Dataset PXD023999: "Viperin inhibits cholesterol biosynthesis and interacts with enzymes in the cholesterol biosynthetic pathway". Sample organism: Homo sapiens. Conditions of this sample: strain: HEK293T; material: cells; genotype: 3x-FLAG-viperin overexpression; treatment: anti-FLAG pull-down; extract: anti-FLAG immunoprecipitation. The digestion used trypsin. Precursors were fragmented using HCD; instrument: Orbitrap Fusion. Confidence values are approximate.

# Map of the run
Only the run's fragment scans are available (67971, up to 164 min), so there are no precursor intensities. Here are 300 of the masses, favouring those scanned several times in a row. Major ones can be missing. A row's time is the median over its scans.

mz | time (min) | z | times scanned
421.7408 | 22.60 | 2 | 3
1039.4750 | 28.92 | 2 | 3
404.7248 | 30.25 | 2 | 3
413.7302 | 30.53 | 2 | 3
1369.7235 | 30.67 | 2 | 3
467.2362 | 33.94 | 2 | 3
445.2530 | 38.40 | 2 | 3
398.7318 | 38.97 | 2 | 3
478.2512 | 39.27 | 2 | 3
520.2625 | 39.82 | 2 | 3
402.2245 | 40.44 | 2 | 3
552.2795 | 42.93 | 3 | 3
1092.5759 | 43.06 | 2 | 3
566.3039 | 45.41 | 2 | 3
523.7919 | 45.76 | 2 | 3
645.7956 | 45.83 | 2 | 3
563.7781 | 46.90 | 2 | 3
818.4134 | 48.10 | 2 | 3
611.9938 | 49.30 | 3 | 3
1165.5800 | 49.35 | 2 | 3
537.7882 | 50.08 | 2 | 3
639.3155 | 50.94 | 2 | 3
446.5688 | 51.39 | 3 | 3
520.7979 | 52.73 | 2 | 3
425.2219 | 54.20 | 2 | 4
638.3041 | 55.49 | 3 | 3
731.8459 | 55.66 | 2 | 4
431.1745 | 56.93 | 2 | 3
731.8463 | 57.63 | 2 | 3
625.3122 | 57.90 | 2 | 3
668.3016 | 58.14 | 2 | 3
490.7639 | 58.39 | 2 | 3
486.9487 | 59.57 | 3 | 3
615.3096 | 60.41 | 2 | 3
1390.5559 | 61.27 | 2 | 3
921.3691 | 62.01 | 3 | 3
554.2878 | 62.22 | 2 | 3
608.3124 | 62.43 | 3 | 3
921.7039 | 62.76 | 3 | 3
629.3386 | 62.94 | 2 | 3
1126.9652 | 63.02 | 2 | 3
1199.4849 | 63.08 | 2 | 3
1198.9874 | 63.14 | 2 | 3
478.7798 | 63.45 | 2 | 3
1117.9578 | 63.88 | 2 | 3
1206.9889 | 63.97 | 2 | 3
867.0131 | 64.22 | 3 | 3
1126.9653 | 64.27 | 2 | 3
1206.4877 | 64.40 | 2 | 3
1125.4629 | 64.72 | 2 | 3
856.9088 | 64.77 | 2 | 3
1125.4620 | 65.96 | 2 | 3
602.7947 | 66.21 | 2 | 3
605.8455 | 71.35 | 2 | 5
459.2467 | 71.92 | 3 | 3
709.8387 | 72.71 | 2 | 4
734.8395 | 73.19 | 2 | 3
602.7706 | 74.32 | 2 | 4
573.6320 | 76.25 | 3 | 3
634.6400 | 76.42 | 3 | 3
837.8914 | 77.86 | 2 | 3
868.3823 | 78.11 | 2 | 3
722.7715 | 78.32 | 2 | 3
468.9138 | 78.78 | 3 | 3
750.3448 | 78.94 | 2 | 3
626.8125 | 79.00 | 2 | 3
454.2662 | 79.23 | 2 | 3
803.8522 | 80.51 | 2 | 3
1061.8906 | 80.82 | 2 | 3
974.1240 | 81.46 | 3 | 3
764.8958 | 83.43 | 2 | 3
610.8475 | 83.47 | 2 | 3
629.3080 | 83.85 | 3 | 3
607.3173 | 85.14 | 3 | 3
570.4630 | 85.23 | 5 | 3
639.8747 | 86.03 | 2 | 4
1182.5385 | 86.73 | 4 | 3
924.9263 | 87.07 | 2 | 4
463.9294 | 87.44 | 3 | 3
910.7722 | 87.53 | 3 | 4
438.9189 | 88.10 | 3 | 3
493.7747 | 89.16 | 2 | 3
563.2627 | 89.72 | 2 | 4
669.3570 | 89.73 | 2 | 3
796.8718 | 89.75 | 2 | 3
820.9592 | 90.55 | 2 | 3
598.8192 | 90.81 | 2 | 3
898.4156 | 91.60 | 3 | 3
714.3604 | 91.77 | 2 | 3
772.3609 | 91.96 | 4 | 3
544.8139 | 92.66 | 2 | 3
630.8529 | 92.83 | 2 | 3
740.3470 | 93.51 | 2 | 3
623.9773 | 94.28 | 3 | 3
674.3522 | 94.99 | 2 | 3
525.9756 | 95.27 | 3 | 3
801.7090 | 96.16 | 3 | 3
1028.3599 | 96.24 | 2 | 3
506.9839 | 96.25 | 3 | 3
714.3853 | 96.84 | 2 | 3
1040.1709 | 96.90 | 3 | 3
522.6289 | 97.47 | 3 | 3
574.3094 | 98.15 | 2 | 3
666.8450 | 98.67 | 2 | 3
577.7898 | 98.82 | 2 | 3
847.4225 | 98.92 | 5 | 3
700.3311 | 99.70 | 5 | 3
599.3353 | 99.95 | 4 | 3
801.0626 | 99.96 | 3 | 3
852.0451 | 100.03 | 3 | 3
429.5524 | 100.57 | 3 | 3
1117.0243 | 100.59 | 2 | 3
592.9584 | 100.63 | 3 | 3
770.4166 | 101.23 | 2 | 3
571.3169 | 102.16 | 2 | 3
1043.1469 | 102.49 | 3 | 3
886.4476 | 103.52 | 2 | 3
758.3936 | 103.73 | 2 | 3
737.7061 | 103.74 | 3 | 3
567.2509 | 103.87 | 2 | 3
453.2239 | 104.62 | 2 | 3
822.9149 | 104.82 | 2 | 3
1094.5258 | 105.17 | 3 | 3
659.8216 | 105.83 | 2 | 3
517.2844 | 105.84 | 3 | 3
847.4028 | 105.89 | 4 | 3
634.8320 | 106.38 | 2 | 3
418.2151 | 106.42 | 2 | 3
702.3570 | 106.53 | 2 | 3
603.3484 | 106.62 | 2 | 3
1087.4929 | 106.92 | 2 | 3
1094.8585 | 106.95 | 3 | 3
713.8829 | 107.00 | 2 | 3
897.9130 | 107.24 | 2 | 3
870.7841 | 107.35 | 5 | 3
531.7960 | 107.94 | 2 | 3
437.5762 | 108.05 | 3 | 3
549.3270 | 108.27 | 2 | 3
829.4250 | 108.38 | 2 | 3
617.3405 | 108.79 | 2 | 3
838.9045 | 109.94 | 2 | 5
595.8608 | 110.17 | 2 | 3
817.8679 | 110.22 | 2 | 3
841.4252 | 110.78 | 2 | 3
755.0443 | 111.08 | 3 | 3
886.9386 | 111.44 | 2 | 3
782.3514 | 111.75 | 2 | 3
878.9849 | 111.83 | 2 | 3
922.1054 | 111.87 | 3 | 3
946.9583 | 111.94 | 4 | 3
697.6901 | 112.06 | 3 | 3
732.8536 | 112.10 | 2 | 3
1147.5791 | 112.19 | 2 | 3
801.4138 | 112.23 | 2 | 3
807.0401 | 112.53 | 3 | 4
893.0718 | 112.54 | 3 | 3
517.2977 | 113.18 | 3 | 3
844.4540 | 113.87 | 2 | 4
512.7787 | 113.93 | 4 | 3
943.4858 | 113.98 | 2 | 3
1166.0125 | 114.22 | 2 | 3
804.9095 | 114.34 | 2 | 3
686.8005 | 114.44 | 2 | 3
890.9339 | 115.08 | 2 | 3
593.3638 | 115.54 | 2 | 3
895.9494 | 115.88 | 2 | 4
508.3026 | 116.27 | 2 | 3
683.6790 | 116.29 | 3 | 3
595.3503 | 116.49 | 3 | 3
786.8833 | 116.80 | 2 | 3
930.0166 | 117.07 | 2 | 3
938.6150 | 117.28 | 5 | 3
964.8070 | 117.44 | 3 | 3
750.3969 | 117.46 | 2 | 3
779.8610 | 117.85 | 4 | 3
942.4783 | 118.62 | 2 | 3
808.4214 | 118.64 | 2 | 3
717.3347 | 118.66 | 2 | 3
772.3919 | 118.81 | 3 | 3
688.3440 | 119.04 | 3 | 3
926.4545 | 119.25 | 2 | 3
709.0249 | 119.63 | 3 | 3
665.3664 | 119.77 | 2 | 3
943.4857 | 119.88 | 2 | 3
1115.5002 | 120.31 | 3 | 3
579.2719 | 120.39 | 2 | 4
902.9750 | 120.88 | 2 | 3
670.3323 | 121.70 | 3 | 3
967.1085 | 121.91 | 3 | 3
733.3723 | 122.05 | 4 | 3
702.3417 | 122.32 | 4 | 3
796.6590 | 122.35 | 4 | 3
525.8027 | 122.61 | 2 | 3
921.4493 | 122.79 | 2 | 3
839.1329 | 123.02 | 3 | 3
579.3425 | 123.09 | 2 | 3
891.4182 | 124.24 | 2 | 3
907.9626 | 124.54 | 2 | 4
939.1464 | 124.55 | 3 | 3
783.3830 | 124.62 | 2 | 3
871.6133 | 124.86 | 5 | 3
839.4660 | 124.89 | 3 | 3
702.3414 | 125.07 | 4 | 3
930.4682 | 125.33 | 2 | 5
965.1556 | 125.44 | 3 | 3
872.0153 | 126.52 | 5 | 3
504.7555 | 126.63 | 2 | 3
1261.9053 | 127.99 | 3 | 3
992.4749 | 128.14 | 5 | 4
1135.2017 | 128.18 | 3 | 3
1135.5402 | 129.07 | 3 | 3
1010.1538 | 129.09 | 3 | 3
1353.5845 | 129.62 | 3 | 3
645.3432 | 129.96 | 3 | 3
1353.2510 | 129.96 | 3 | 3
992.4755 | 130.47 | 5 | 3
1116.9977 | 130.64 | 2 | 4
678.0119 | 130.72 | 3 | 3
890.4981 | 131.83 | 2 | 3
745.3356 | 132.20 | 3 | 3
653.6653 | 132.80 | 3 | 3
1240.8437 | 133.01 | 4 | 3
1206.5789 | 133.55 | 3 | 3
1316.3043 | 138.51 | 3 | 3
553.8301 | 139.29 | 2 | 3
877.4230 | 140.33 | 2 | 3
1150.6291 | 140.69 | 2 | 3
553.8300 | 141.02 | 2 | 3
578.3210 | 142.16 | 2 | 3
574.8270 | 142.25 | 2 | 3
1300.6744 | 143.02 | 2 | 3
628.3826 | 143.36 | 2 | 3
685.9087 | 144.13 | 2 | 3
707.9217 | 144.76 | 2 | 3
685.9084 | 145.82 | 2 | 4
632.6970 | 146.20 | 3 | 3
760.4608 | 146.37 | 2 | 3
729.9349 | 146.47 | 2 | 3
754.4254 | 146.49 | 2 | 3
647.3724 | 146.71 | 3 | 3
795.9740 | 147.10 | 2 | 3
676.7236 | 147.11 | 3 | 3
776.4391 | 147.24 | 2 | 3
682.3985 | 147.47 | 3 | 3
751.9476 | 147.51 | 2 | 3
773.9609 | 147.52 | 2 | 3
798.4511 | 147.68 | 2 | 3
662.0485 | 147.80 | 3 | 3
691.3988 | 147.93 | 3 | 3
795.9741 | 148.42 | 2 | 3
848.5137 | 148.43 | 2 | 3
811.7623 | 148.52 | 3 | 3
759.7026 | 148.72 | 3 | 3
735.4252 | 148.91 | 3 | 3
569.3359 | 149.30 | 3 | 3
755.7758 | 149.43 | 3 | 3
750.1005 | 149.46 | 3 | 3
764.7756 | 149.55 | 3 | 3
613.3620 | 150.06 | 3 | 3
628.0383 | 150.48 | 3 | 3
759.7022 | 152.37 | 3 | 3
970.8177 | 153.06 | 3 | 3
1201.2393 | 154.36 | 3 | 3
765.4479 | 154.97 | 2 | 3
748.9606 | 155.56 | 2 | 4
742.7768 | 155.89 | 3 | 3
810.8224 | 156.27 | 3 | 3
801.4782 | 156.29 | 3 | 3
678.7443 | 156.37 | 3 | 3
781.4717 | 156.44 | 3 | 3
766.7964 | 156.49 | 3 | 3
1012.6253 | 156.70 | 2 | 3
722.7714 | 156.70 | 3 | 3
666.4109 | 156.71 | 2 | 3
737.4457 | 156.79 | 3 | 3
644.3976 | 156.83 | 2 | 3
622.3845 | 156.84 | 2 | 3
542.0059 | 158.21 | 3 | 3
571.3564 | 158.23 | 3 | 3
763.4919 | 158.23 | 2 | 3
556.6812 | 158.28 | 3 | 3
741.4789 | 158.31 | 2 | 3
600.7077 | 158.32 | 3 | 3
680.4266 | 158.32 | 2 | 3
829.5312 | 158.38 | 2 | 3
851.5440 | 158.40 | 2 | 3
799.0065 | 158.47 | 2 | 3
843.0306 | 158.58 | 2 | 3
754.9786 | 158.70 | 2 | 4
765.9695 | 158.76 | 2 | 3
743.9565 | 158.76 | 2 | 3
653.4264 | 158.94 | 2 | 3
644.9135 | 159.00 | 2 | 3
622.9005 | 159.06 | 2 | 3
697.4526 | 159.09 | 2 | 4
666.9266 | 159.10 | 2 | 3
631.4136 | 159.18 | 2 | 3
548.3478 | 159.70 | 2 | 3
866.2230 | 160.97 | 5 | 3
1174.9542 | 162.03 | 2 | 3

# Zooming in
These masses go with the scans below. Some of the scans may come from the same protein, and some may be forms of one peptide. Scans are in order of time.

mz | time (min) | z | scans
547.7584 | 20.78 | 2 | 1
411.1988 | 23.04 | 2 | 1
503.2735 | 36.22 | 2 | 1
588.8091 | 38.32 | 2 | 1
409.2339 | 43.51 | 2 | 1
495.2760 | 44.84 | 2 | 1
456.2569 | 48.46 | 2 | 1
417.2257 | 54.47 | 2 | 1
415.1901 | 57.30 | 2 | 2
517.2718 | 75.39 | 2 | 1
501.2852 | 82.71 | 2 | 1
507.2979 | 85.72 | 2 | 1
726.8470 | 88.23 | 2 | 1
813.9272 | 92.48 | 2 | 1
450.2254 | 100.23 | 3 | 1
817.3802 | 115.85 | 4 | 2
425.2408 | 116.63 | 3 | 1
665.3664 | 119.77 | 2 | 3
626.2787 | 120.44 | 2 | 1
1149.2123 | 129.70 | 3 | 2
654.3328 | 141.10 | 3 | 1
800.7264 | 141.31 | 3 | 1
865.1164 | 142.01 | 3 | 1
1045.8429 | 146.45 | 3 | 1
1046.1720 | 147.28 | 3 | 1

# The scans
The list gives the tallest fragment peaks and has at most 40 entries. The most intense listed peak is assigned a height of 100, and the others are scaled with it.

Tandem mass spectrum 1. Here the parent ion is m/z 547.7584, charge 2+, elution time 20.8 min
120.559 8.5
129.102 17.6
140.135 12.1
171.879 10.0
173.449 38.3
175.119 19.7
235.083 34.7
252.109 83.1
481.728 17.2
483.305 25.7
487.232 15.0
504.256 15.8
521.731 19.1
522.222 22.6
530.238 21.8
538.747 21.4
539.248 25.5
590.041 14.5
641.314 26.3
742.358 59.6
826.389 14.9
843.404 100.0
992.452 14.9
Peak identities:
843.404,y7
252.109,b2
742.358,y6
235.083,b2-NH3
641.314,y5
539.248,p-NH3²⁺
538.747,p-H2O²⁺
175.119,y1
481.728,y8-H2O²⁺
504.256,y4
487.232,y4-NH3
826.389,y7-NH3
First choice: NHTTHNQSR (99%)
Protein: Large ribosomal subunit protein eL29 (RPL29, P47914)

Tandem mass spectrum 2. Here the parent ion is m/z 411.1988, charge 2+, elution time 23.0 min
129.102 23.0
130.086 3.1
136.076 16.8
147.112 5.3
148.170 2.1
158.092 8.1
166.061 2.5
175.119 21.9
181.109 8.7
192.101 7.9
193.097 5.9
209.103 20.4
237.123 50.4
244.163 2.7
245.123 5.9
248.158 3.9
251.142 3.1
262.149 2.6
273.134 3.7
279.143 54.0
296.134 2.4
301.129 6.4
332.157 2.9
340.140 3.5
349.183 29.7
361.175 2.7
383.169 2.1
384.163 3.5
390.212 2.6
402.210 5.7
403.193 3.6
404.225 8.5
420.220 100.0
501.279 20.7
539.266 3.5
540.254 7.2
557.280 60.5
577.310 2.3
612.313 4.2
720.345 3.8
Peak identities:
420.220,y4
557.280,y5
279.143,y5²⁺
237.123,a2
349.183,y3
175.119,y1
209.103,int HA
136.076,imm Y
181.109,int HA-CO
158.092,y1-NH3
540.254,y5-NH3
301.129,int YH
245.123,y2-NH3
402.210,y4-H2O
720.345,y6
273.134,int YH-CO
403.193,y4-NH3
384.163,b3-H2O
539.266,y5-H2O
332.157,y3-NH3
262.149,y2
296.134,int HAS
383.169,int HASS
First choice: TYHASSR (99%)
Protein: Complement C1q subcomponent subunit B (C1QB, P02746)

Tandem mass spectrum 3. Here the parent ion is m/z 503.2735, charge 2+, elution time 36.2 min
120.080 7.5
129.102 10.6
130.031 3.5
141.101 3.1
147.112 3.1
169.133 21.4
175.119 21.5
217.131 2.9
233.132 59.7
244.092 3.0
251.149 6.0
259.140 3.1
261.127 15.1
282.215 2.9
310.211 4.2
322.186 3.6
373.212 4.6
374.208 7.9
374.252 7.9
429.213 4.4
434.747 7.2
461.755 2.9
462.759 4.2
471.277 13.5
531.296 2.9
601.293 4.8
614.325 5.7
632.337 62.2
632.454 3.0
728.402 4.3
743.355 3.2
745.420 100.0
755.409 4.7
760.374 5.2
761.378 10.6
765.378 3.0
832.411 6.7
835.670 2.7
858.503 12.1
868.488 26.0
Peak identities:
745.420,y6
632.337,y5
233.132,a2
175.119,y1
261.127,b2
471.277,p-CH4SO²⁺
858.503,y7
374.208,b3
374.252,y3
614.325,y5-H2O
373.212,y6²⁺
310.211,b3-CH4SO
First choice: M(+15.99)IIEEAKR (95%)
Protein: T-complex protein 1 subunit epsilon (CCT5, P48643) (or a close relative)

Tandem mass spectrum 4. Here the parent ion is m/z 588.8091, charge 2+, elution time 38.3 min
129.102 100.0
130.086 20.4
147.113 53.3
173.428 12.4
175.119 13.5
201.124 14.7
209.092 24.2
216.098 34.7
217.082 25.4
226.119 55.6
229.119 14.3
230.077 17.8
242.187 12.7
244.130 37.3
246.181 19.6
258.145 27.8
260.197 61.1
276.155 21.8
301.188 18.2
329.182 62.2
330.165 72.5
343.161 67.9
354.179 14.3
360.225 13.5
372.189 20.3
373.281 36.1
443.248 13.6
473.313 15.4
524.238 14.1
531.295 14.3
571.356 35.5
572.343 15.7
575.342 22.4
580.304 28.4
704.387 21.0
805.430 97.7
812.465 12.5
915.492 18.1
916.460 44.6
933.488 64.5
Peak identities:
129.102,y1-H2O
805.430,y7
330.165,int ESL
933.488,y8
226.119,b2-H2O
147.113,y1
916.460,y8-NH3
244.130,b2
580.304,p-NH3²⁺
258.145,y2-H2O
217.082,int ES
575.342,y5
276.155,y2
704.387,y6
130.086,y1-NH3
372.189,b3
915.492,y8-H2O
201.124,int SL
229.119,int VE
354.179,b3-H2O
531.295,y9²⁺
First choice: DKQTESLVEK (99%)
Protein: Condensin complex subunit 1 (NCAPD2, Q15021)

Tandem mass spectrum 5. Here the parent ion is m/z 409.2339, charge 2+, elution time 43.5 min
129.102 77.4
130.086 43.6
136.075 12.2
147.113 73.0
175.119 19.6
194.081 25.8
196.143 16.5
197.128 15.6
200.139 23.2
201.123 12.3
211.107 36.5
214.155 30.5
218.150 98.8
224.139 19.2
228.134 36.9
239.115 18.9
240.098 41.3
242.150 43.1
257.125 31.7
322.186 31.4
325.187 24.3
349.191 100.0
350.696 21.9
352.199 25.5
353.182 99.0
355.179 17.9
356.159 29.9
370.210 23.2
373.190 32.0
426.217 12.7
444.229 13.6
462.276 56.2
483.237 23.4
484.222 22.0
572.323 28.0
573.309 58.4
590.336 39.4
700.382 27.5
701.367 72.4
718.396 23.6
Peak identities:
349.191,y3
218.150,y2
129.102,y1-H2O
147.113,y1
701.367,y6-NH3
573.309,y5-NH3
462.276,y4
130.086,y1-NH3
242.150,int QL
590.336,y5
228.134,b2
211.107,b2-NH3
373.190,int QLM
257.125,int QQ
214.155,int QL-CO
718.396,y6
200.139,a2
370.210,int QQL
444.229,int QLMA
201.123,y2-NH3
First choice: VQQLMAK (99%)
Protein: Eukaryotic translation initiation factor 4 gamma 1 (EIF4G1, Q04637)

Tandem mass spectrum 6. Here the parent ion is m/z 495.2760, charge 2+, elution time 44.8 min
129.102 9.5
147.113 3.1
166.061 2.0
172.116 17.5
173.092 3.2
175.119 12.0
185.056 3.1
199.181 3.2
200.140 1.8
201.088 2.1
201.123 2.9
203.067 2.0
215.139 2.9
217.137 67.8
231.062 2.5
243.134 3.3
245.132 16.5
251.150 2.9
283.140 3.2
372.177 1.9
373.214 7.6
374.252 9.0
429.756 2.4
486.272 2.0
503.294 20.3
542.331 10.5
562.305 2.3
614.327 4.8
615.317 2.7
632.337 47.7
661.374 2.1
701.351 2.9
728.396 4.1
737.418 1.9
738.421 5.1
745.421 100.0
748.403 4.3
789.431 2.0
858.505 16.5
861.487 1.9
Relative to scan 3, this peptide measures about 16.00 Da lighter. The peaks in common include scan 3's y1, y3, y5, y6, y6²⁺ and y7. Moved by the same mass: that scan's b2 to 245.132.
Peak identities:
745.421,y6
217.137,a2
632.337,y5
503.294,y4
858.505,y7
245.132,b2
175.119,y1
374.252,y3
373.214,y6²⁺
614.327,y5-H2O
728.396,y6-NH3
243.134,int IE
173.092,int EA-CO
215.139,int IE-CO
429.756,y7²⁺
201.088,int EA
486.272,p-H2O²⁺
372.177,int IEE
200.140,int AK
First choice: MIIEEAKR (95%)
Protein: T-complex protein 1 subunit epsilon (CCT5, P48643) (or a close relative)

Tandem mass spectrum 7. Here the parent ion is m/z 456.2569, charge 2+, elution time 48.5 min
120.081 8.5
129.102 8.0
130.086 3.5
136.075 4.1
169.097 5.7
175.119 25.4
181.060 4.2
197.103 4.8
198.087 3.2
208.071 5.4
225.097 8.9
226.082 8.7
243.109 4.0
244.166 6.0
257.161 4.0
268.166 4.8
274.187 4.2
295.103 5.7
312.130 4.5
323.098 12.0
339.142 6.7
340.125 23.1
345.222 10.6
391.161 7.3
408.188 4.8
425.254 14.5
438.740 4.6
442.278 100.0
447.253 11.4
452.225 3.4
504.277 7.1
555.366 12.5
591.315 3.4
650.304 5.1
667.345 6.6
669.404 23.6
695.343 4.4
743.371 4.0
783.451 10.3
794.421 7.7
Peak identities:
442.278,y4
175.119,y1
669.404,y6
340.125,b3-NH3
425.254,y4-NH3
555.366,y5
447.253,p-H2O²⁺
345.222,y3
783.451,y7
225.097,b2-H2O
226.082,b2-NH3
339.142,b3-H2O
169.097,int PA
268.166,int PAV
274.187,y2
257.161,y2-NH3
243.109,b2
452.225,b4-H2O
First choice: QNNLPAVR (99%)
Protein: T-complex protein 1 subunit epsilon (CCT5, P48643)

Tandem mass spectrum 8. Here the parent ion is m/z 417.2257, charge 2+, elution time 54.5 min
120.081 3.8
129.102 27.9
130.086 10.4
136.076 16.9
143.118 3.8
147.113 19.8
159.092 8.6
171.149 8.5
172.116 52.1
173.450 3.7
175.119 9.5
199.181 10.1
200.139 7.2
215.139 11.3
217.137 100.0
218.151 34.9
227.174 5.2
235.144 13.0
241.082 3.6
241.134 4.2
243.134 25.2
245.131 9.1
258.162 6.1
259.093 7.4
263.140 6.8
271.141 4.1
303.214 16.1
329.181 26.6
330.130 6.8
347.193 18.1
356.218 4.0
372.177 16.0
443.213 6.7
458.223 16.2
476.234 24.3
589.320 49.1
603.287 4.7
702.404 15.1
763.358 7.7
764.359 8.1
Against scan 6, this peptide measures about 156.10 Da lighter. Recurring here: that scan's b2. Shifted by that mass: that scan's y3 to 218.151 (y2 here), y4 to 347.193 (y3 here), y5 to 476.234 (y4 here), y6 to 589.320 (y5 here), y7 to 702.404 (y6 here).
Peak identities:
217.137,a2
589.320,y5
218.151,y2
129.102,y1-H2O
329.181,y3-H2O
243.134,int IE
476.234,y4
147.113,y1
347.193,y3
458.223,y4-H2O
372.177,int IEE
702.404,y6
215.139,int IE-CO
130.086,y1-NH3
199.181,int II-CO
245.131,b2
259.093,int EE
200.139,y2-H2O
330.130,int EEA
443.213,int IEEA
227.174,int II
356.218,int IIE
241.082,int EE-H2O
First choice: MIIEEAK (95%)
Protein: T-complex protein 1 subunit epsilon (CCT5, P48643) (or a close relative)

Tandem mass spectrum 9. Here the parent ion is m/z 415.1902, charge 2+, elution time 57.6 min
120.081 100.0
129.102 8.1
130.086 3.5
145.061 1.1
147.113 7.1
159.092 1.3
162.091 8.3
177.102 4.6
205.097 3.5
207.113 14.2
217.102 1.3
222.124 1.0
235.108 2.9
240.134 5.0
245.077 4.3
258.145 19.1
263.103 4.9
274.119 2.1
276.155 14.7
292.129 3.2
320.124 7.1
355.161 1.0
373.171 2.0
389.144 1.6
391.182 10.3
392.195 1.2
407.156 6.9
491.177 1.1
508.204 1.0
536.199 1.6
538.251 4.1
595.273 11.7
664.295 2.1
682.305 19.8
Peak identities:
120.081,imm F
682.305,y6
258.145,y2-H2O
276.155,y2
207.113,a2
595.273,y5
391.182,y3
129.102,y1-H2O
320.124,int GFD
147.113,y1
407.156,int SGFD
263.103,int FD
177.102,int GF-CO
245.077,int DE
538.251,y4
130.086,y1-NH3
205.097,int GF
292.129,b3
235.108,b2
274.119,b3-H2O
664.295,y6-H2O
373.171,y3-H2O
145.061,int SG
First choice: FSGFDEK (99%)
Protein: S-adenosylmethionine-dependent nucleotide dehydratase RSAD2 (RSAD2, Q8WXG1)

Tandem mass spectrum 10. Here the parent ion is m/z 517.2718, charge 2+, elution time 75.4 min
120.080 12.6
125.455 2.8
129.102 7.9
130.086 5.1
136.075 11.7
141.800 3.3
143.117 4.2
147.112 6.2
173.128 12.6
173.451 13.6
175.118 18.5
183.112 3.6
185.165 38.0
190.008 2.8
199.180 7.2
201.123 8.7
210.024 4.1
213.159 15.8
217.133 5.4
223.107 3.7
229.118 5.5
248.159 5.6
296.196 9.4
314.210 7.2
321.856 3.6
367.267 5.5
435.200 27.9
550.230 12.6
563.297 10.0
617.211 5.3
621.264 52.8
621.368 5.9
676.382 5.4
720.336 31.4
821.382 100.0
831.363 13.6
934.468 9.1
Peak identities:
821.382,y7
621.264,y5
185.165,a2
720.336,y6
435.200,y3
175.118,y1
213.159,b2
173.128,int TV-CO
550.230,y4
296.196,b3-H2O
934.468,y8
201.123,int TV
314.210,b3
183.112,int TV-H2O
First choice: VLTVADMER (99%)
Protein: T-complex protein 1 subunit epsilon (CCT5, P48643)

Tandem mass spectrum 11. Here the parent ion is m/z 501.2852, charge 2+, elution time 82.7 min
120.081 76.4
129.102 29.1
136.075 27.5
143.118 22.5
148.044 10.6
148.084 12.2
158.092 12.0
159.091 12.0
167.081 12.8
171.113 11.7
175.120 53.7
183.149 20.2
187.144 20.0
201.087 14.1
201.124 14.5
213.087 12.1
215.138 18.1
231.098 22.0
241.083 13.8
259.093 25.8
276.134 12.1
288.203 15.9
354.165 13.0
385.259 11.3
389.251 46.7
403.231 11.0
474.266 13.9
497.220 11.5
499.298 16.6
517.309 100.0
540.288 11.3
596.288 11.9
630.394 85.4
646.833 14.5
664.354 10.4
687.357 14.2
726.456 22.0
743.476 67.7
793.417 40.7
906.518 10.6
Peak identities:
517.309,y4
630.394,y5
743.476,y6
175.120,y1
389.251,y3
259.093,b2
231.098,a2
726.456,y6-NH3
187.144,int TL-CO
215.138,int TL
499.298,y4-H2O
288.203,y2
241.083,b2-H2O
354.165,b3-H2O
158.092,y1-NH3
596.288,b5-NH3
First choice: EELLQTLR (99%)
Protein: Cytoplasmic tRNA 2-thiolation protein 2 (CTU2, Q2VPK5)

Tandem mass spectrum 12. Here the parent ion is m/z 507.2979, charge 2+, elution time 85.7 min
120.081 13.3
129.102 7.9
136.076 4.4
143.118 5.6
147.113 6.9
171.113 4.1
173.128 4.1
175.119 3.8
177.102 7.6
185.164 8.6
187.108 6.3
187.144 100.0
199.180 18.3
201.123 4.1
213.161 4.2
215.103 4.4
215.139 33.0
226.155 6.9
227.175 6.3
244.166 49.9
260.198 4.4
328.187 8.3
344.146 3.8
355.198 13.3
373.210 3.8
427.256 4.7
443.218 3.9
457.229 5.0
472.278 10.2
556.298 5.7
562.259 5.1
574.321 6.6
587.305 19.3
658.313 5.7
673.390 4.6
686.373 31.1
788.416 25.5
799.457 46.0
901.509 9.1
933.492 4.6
Peak identities:
187.144,a2
244.166,y2
799.457,y7
215.139,b2
686.373,y6
587.305,y5
199.180,int LL-CO
355.198,y3-H2O
472.278,y4
185.164,int LV-CO
328.187,int LVD
129.102,y1-H2O
147.113,y1
226.155,y2-H2O
227.175,int LL
187.108,int VD-CO
427.256,int LVDV
215.103,int VD
213.161,int LV
373.210,y3
344.146,int DVE
First choice: TLLVDVEPK (99%)
Protein: Small nuclear ribonucleoprotein Sm D1 (SNRPD1, P62314)

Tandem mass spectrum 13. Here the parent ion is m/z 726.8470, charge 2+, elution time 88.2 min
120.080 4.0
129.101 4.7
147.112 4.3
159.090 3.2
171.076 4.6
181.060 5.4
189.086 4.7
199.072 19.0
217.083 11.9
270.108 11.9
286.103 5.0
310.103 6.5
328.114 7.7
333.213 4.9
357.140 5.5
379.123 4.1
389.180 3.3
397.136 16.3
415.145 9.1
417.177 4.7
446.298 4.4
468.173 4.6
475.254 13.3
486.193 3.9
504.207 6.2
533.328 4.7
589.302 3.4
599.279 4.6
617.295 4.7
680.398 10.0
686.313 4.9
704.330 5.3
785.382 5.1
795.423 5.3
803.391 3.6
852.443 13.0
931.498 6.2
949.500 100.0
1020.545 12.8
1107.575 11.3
Peak identities:
949.500,y9
199.072,b2-H2O
475.254,y9²⁺
852.443,y8
1020.545,y10
217.083,b2
270.108,int PGD
1107.575,y11
680.398,y6
415.145,b4-H2O
328.114,b3-H2O
504.207,int PGDFS
931.498,y9-H2O
795.423,y7
333.213,y3
533.328,y5
617.295,int PGDFSL
129.101,y1-H2O
417.177,int PGDF
189.086,a2
446.298,y4
147.112,y1
120.080,imm F
First choice: ESESAPGDFSLSVK (99%)
Protein: Growth factor receptor-bound protein 2 (GRB2, P62993)

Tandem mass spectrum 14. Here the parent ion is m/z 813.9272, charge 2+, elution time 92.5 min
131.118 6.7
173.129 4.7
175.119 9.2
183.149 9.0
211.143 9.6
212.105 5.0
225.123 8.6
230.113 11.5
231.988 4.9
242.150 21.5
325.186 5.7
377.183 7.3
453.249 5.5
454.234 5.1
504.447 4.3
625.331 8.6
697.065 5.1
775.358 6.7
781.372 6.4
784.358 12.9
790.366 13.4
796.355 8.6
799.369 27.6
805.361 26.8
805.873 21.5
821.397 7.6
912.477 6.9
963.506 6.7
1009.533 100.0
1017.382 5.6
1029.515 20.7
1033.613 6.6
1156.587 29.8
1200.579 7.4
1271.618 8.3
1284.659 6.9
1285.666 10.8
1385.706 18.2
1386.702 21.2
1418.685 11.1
Peak identities:
1009.533,y9
242.150,b2
1386.702,y12 13C
1385.706,y12
230.113,int QT
175.119,y1
225.123,b2-NH3
625.331,y5
377.183,int TQF
912.477,y8
1284.659,y11
325.186,b3-H2O
453.249,b4-H2O
454.234,b4-NH3
212.105,int QT-H2O
First choice: LQTQFPSTVSTVYR (99%)
Protein: Cytoplasmic tRNA 2-thiolation protein 2 (CTU2, Q2VPK5)

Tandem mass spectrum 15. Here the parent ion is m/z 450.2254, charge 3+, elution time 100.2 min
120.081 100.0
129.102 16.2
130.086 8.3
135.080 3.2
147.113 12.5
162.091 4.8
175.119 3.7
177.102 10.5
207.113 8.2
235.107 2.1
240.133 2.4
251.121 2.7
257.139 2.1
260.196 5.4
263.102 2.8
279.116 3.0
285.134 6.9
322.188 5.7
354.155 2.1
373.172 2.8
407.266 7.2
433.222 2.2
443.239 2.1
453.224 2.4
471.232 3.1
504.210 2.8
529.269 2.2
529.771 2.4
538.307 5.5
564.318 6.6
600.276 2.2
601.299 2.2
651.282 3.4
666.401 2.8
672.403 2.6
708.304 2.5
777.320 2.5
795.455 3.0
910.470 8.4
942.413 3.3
Compared with scan 9, this peptide measures about 519.29 Da heavier. Recurring here: scan 9's b2 and y1. Shifted by that mass: scan 9's y3 to 910.470 (y7 here).
Peak identities:
120.081,imm F
129.102,y1-H2O
147.113,y1
910.470,y7
130.086,y1-NH3
207.113,a2
407.266,y3
538.307,y4
260.196,y2
942.413,b8
279.116,int MF
666.401,y5
263.102,int FD
504.210,int DEKM
373.172,int DEK
251.121,int MF-CO
529.771,y8²⁺ 13C
601.299,y10²⁺
529.269,y8²⁺
235.107,b2
First choice: FSGFDEKMFLK (99%)
Protein: S-adenosylmethionine-dependent nucleotide dehydratase RSAD2 (RSAD2, Q8WXG1)

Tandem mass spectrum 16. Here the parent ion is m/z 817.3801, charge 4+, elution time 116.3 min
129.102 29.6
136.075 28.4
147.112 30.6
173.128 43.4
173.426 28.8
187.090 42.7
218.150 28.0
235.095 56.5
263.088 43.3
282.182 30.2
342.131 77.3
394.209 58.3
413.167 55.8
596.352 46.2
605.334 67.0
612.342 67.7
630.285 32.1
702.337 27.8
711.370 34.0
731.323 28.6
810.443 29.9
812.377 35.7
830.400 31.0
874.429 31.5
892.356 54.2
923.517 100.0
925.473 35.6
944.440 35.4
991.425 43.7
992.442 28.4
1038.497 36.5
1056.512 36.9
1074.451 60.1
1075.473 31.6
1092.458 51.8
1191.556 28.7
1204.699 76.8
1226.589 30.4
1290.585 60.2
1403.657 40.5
Peak identities:
1290.585,y11
1074.451,b10-H2O
235.095,a2
892.356,b8
1092.458,b10
596.352,y5
991.425,b9
263.088,b2
1403.657,y12
1056.512,y9
1038.497,y19²⁺
925.473,y8
711.370,y6
147.112,y1
1226.589,y11-CH4SO
810.443,y7
129.102,y1-H2O
1191.556,b11
218.150,y2
702.337,y12²⁺
First choice: MMVDKDGDVTVTNDGATILSM(+15.99)MDVDHQIAK (80%); MMVDKDGDVTVTNDGATILSMM(+15.99)DVDHQIAK (10%)
The site of the modification is ambiguous.
Protein: T-complex protein 1 subunit epsilon (CCT5, P48643)

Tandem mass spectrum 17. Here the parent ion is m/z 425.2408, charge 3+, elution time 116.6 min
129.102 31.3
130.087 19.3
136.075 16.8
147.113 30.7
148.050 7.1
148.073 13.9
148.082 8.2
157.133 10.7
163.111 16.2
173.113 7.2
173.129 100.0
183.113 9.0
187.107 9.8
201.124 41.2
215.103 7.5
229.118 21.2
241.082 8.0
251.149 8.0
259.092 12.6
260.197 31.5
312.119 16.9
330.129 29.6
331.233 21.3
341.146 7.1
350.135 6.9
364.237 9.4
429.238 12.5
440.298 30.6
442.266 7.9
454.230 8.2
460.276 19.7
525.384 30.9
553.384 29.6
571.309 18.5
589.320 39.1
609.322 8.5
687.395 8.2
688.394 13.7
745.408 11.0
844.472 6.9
Peak identities:
173.129,a2
201.124,b2
589.320,y5
260.197,y2
129.102,y1-H2O
147.113,y1
330.129,int EEA
331.233,y3
229.118,int LD
460.276,y4
130.087,y1-NH3
571.309,y5-H2O
312.119,int EEA-H2O
688.394,y6
259.092,int EE
429.238,b4
745.408,y7
187.107,int DV-CO
183.113,b2-H2O
241.082,int EE-H2O
442.266,y4-H2O
215.103,int DV
844.472,y8
First choice: SILDVGVEEAIK with an M+1 precursor (99%)
Protein: S-adenosylmethionine-dependent nucleotide dehydratase RSAD2 (RSAD2, Q8WXG1)

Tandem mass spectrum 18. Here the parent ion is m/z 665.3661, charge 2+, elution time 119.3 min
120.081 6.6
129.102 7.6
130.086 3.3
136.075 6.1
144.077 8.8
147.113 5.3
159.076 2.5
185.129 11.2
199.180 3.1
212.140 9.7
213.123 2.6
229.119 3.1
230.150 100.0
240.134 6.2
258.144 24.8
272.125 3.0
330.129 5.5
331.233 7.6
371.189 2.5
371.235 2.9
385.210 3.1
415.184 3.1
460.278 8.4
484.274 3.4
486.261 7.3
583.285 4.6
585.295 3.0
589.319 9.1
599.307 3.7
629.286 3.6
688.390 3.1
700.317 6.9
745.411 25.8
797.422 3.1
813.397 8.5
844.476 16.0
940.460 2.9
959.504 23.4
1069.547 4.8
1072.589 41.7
Peak identities:
230.150,a2
1072.589,y10
745.411,y7
258.144,b2
959.504,y9
844.476,y8
185.129,int AI
589.319,y5
460.278,y4
129.102,y1-H2O
331.233,y3
486.261,b4
240.134,b2-H2O
330.129,int EEA
147.113,y1
130.086,y1-NH3
229.119,int LD
688.390,y6
415.184,int GVEE
385.210,int LDVG
272.125,int DVG
First choice: (+57.02)-SILDVGVEEAIK (55%); another sequence or form (45%)
Protein: S-adenosylmethionine-dependent nucleotide dehydratase RSAD2 (RSAD2, Q8WXG1), if the peptide is right

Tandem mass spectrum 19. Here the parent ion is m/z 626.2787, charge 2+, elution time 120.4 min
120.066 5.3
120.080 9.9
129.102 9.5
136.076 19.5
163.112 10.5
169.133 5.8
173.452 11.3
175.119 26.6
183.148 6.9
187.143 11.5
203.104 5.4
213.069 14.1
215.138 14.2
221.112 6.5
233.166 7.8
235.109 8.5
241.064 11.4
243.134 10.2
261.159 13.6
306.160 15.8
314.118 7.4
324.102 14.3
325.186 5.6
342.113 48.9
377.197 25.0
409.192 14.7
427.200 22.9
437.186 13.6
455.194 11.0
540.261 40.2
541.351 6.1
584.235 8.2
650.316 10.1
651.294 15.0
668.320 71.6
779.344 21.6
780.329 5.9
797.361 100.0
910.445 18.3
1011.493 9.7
Peak identities:
797.361,y6
668.320,y5
342.113,b3
540.261,y4
175.119,y1
377.197,y3
427.200,a4
779.344,y6-H2O
136.076,imm Y
910.445,y7
306.160,y2
651.294,y5-NH3
324.102,b3-H2O
215.138,int TL
213.069,a2
437.186,b4-H2O
187.143,int TL-CO
241.064,b2
455.194,b4
243.134,int LE
1011.493,y8
235.109,int YA
584.235,b5
314.118,a3
780.329,y6-NH3
First choice: C(+39.99)PTLEQYAMR (75%); another sequence or form (25%)
Protein: T-complex protein 1 subunit epsilon (CCT5, P48643), if the peptide is right

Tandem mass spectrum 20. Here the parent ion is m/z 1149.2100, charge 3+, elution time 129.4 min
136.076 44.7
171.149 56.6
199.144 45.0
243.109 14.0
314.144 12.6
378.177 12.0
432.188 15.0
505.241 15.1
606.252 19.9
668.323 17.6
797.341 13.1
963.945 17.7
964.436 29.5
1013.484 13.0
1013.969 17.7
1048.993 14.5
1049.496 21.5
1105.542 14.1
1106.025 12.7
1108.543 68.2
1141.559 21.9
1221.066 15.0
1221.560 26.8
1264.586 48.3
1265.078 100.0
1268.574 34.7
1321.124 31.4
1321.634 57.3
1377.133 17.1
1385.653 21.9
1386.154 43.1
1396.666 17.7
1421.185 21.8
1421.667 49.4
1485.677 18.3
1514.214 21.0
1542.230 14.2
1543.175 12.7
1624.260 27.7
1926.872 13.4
Peak identities:
1265.078,y22²⁺ 13C
1108.543,y9
1321.634,y23²⁺ 13C
171.149,a2
1264.586,y22²⁺
199.144,b2
136.076,imm Y
1386.154,y24²⁺ 13C
1268.574,y10
1321.124,y23²⁺
1221.560,y21²⁺ 13C
1385.653,y24²⁺
1421.185,y25²⁺
1049.496,y18²⁺ 13C
1396.666,y11
963.945,y16²⁺
668.323,y5
1377.133,y24-NH3²⁺
1221.066,y21²⁺
1048.993,y18²⁺
1542.230,y29²⁺
1105.542,y19²⁺
243.109,int GGGA
1926.872,y16
1013.484,y17²⁺
First choice: VVYGGGAAEISC(+57.02)ALAVSQEADKC(+57.02)PTLEQYAMR with an M+1 precursor (50%); VVYGGGAAEISC(+57.02)ALAVSQ(+0.98)EADKC(+57.02)PTLEQYAMR (15%); another sequence or form (35%)
A deamidated peptide is hard to tell from a heavier isotope of the unmodified one.
Protein: T-complex protein 1 subunit epsilon (CCT5, P48643), if the peptide is right

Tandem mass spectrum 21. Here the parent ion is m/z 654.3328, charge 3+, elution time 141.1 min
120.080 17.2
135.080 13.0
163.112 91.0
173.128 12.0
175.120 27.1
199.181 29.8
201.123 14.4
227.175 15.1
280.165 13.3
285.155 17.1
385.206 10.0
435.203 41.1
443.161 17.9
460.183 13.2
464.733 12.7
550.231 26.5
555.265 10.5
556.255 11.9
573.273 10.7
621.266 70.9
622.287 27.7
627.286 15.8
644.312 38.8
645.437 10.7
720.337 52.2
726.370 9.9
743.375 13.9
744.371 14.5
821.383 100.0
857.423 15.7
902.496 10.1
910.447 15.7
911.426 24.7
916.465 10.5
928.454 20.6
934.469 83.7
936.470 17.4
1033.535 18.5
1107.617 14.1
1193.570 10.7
Against scan 10, the neutral mass is about 927.45 Da heavier. Shared peaks include scan 10's y1, y3, y4, y5, y6, y7 and y8.
Peak identities:
821.383,y7
934.469,y8
621.266,y5
720.337,y6
435.203,y3
644.312,b6
175.120,y1
550.231,y4
911.426,b9-NH3
928.454,b9
1033.535,y9
443.161,b4-NH3
285.155,int AVN
627.286,b6-NH3
910.447,b9-H2O
857.423,b8
201.123,int TV
743.375,b7
460.183,b4
173.128,int TV-CO
573.273,b5
916.465,y8-H2O
555.265,b5-H2O
First choice: QMAEIAVNAVLTVADMER (99%)
Protein: T-complex protein 1 subunit epsilon (CCT5, P48643)

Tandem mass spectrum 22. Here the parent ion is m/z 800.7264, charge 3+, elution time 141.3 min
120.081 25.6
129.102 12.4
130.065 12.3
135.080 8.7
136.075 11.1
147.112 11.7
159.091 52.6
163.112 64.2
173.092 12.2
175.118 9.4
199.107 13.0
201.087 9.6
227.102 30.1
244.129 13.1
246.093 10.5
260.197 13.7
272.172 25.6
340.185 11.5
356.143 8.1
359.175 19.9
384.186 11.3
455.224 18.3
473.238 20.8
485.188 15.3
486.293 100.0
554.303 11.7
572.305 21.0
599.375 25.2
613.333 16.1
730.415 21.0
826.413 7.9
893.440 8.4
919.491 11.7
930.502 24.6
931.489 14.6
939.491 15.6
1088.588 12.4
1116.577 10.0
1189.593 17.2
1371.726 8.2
Peak identities:
486.293,y4
159.091,imm W
227.102,int PE
599.375,y5
930.502,y8
572.305,b7
730.415,y6
473.238,b6
455.224,b6-H2O
485.188,int PEEE
260.197,y2
244.129,b3
199.107,int PE-CO
129.102,y1-H2O
173.092,b2
147.112,y1
340.185,int LPE
384.186,b5-H2O
1116.577,y9
201.087,int EA
356.143,int PEE
First choice: TAAASAVLDPEEEWEAMLPELK (99%)
Protein: Condensin complex subunit 1 (NCAPD2, Q15021)

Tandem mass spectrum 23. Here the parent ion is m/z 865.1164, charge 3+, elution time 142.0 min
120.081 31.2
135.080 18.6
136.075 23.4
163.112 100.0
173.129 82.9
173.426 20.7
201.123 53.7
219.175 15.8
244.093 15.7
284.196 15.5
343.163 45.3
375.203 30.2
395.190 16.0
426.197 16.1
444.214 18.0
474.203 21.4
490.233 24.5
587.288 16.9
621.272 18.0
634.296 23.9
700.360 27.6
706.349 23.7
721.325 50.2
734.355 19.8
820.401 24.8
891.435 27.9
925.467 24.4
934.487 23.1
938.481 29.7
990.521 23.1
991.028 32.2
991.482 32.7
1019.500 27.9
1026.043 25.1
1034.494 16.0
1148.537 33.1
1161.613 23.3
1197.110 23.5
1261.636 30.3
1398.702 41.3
Peak identities:
173.129,a2
201.123,b2
721.325,y6
343.163,int AGDV
1398.702,y12
1148.537,y10
991.028,y17²⁺ 13C
1261.636,y11
1019.500,y9
891.435,y8
1026.043,y18²⁺
820.401,y7
925.467,y16-NH3²⁺
634.296,y5
1197.110,y22²⁺
1161.613,y21²⁺
990.521,y17²⁺
444.214,b5
426.197,b5-H2O
244.093,int AGD
284.196,int VAL
First choice: SLAGDVALQQLVHLEQAVSGELC(+57.02)R (99%)
Protein: Condensin complex subunit 1 (NCAPD2, Q15021)

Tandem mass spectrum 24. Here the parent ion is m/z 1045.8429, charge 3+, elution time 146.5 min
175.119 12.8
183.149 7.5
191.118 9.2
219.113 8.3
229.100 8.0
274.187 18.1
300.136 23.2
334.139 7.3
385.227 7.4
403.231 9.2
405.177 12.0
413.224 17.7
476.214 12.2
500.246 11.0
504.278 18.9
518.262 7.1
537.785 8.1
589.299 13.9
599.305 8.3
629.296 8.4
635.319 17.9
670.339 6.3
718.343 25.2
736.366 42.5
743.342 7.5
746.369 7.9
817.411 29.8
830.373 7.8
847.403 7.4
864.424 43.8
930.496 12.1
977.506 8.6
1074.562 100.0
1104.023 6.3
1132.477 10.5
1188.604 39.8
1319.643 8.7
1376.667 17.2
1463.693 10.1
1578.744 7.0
Peak identities:
1074.562,y9
864.424,y7
736.366,y6
1188.604,y10
817.411,b8
718.343,b7
300.136,int PMA
504.278,y4
274.187,y2
635.319,y5
413.224,int IPMA
1376.667,y12
589.299,b6
175.119,y1
476.214,b5
930.496,b9
405.177,b4
1463.693,y13
191.118,a2
403.231,y3
1319.643,y11
977.506,y8
629.296,int PMALSE
219.113,b2
537.785,y9²⁺
229.100,int PM
847.403,y7-NH3
334.139,int FAD
First choice: AFADALEVIPMALSENSGMNPIQTMTEVR (99%)
Protein: T-complex protein 1 subunit epsilon (CCT5, P48643)

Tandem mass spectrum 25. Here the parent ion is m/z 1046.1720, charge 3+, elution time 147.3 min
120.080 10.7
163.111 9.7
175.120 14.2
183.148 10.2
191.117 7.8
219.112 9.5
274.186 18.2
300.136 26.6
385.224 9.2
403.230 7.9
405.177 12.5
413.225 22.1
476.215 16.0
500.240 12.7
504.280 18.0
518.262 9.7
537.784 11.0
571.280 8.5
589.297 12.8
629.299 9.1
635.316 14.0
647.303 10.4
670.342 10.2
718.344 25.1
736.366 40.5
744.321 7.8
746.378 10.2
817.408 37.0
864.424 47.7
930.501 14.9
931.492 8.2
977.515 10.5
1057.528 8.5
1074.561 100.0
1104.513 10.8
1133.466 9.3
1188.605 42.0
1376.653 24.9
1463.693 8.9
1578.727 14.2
Compared with scan 24, the neutral mass is about 0.99 Da heavier. Recurring here: that scan's y6, y7, y8, y9, y9²⁺, y10, y12 and y13.
Peak identities:
1074.561,y9
864.424,y7
1188.605,y10
736.366,y6
817.408,b8
300.136,int PMA
718.344,b7
1376.653,y12
413.225,int IPMA
274.186,y2
504.280,y4
476.215,b5
930.501,b9
175.120,y1
1578.727,y14
635.316,y5
589.297,b6
405.177,b4
537.784,y9²⁺
120.080,imm F
977.515,y8
219.112,b2
385.224,y3-H2O
629.299,int PMALSE
1463.693,y13
571.280,b6-H2O
1057.528,y9-NH3
403.230,y3
191.117,a2
First choice: AFADALEVIPMALSEN(+0.98)SGMNPIQTMTEVR (98%)
Protein: T-complex protein 1 subunit epsilon (CCT5, P48643)

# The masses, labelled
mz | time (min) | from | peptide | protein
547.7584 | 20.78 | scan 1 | NHTTHNQSR | RPL29
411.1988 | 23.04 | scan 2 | TYHASSR | C1QB
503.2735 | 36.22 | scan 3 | M(+15.99)IIEEAKR | CCT5 (or a close relative)
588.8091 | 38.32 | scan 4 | DKQTESLVEK | NCAPD2
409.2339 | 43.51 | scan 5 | VQQLMAK | EIF4G1
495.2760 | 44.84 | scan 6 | MIIEEAKR | CCT5 (or a close relative)
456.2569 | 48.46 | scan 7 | QNNLPAVR | CCT5
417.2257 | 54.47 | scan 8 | MIIEEAK | CCT5 (or a close relative)
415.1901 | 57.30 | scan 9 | FSGFDEK | RSAD2
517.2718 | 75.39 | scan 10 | VLTVADMER | CCT5
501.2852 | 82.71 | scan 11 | EELLQTLR | CTU2
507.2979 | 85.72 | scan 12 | TLLVDVEPK | SNRPD1
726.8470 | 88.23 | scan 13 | ESESAPGDFSLSVK | GRB2
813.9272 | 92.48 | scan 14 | LQTQFPSTVSTVYR | CTU2
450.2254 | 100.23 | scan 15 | FSGFDEKMFLK | RSAD2
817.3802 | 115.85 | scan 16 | MMVDKDGDVTVTNDGATILSM(+15.99)MDVDHQIAK (site uncertain) | CCT5
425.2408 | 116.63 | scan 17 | SILDVGVEEAIK with an M+1 precursor | RSAD2
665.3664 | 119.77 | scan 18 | (+57.02)-SILDVGVEEAIK (uncertain) | RSAD2, if the peptide is right
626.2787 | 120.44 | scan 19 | C(+39.99)PTLEQYAMR (uncertain) | CCT5, if the peptide is right
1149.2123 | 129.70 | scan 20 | VVYGGGAAEISC(+57.02)ALAVSQEADKC(+57.02)PTLEQYAMR with an M+1 precursor (uncertain) | CCT5, if the peptide is right
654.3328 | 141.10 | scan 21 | QMAEIAVNAVLTVADMER | CCT5
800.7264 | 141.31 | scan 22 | TAAASAVLDPEEEWEAMLPELK | NCAPD2
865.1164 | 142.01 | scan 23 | SLAGDVALQQLVHLEQAVSGELC(+57.02)R | NCAPD2
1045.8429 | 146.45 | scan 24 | AFADALEVIPMALSENSGMNPIQTMTEVR | CCT5
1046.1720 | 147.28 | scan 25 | AFADALEVIPMALSEN(+0.98)SGMNPIQTMTEVR | CCT5

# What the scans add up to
- Scans 3, 6, 7, 8, 10, 16, 21, 24 and 25: 7 peptides of T-complex protein 1 subunit epsilon (CCT5, P48643). These scans cover residues 60-89, 184-201, 316-323, 393-400 and 450-478 of its 541 residues. 2 of the peptides could also come from a close relative. Scans 19 and 20 may belong here too.
- Scans 4, 22 and 23: 3 peptides of Condensin complex subunit 1 (NCAPD2, Q15021). These scans cover residues 466-487, 928-951 and 1200-1209 of its 1401 residues.
- Scans 9, 15 and 17: 3 peptides of S-adenosylmethionine-dependent nucleotide dehydratase RSAD2 (RSAD2, Q8WXG1). These scans cover residues 323-345 of its 361 residues. Scan 18 may belong here too.
- Scans 11 and 14: 2 peptides of Cytoplasmic tRNA 2-thiolation protein 2 (CTU2, Q2VPK5). These scans cover residues 239-246 and 353-366 of its 515 residues.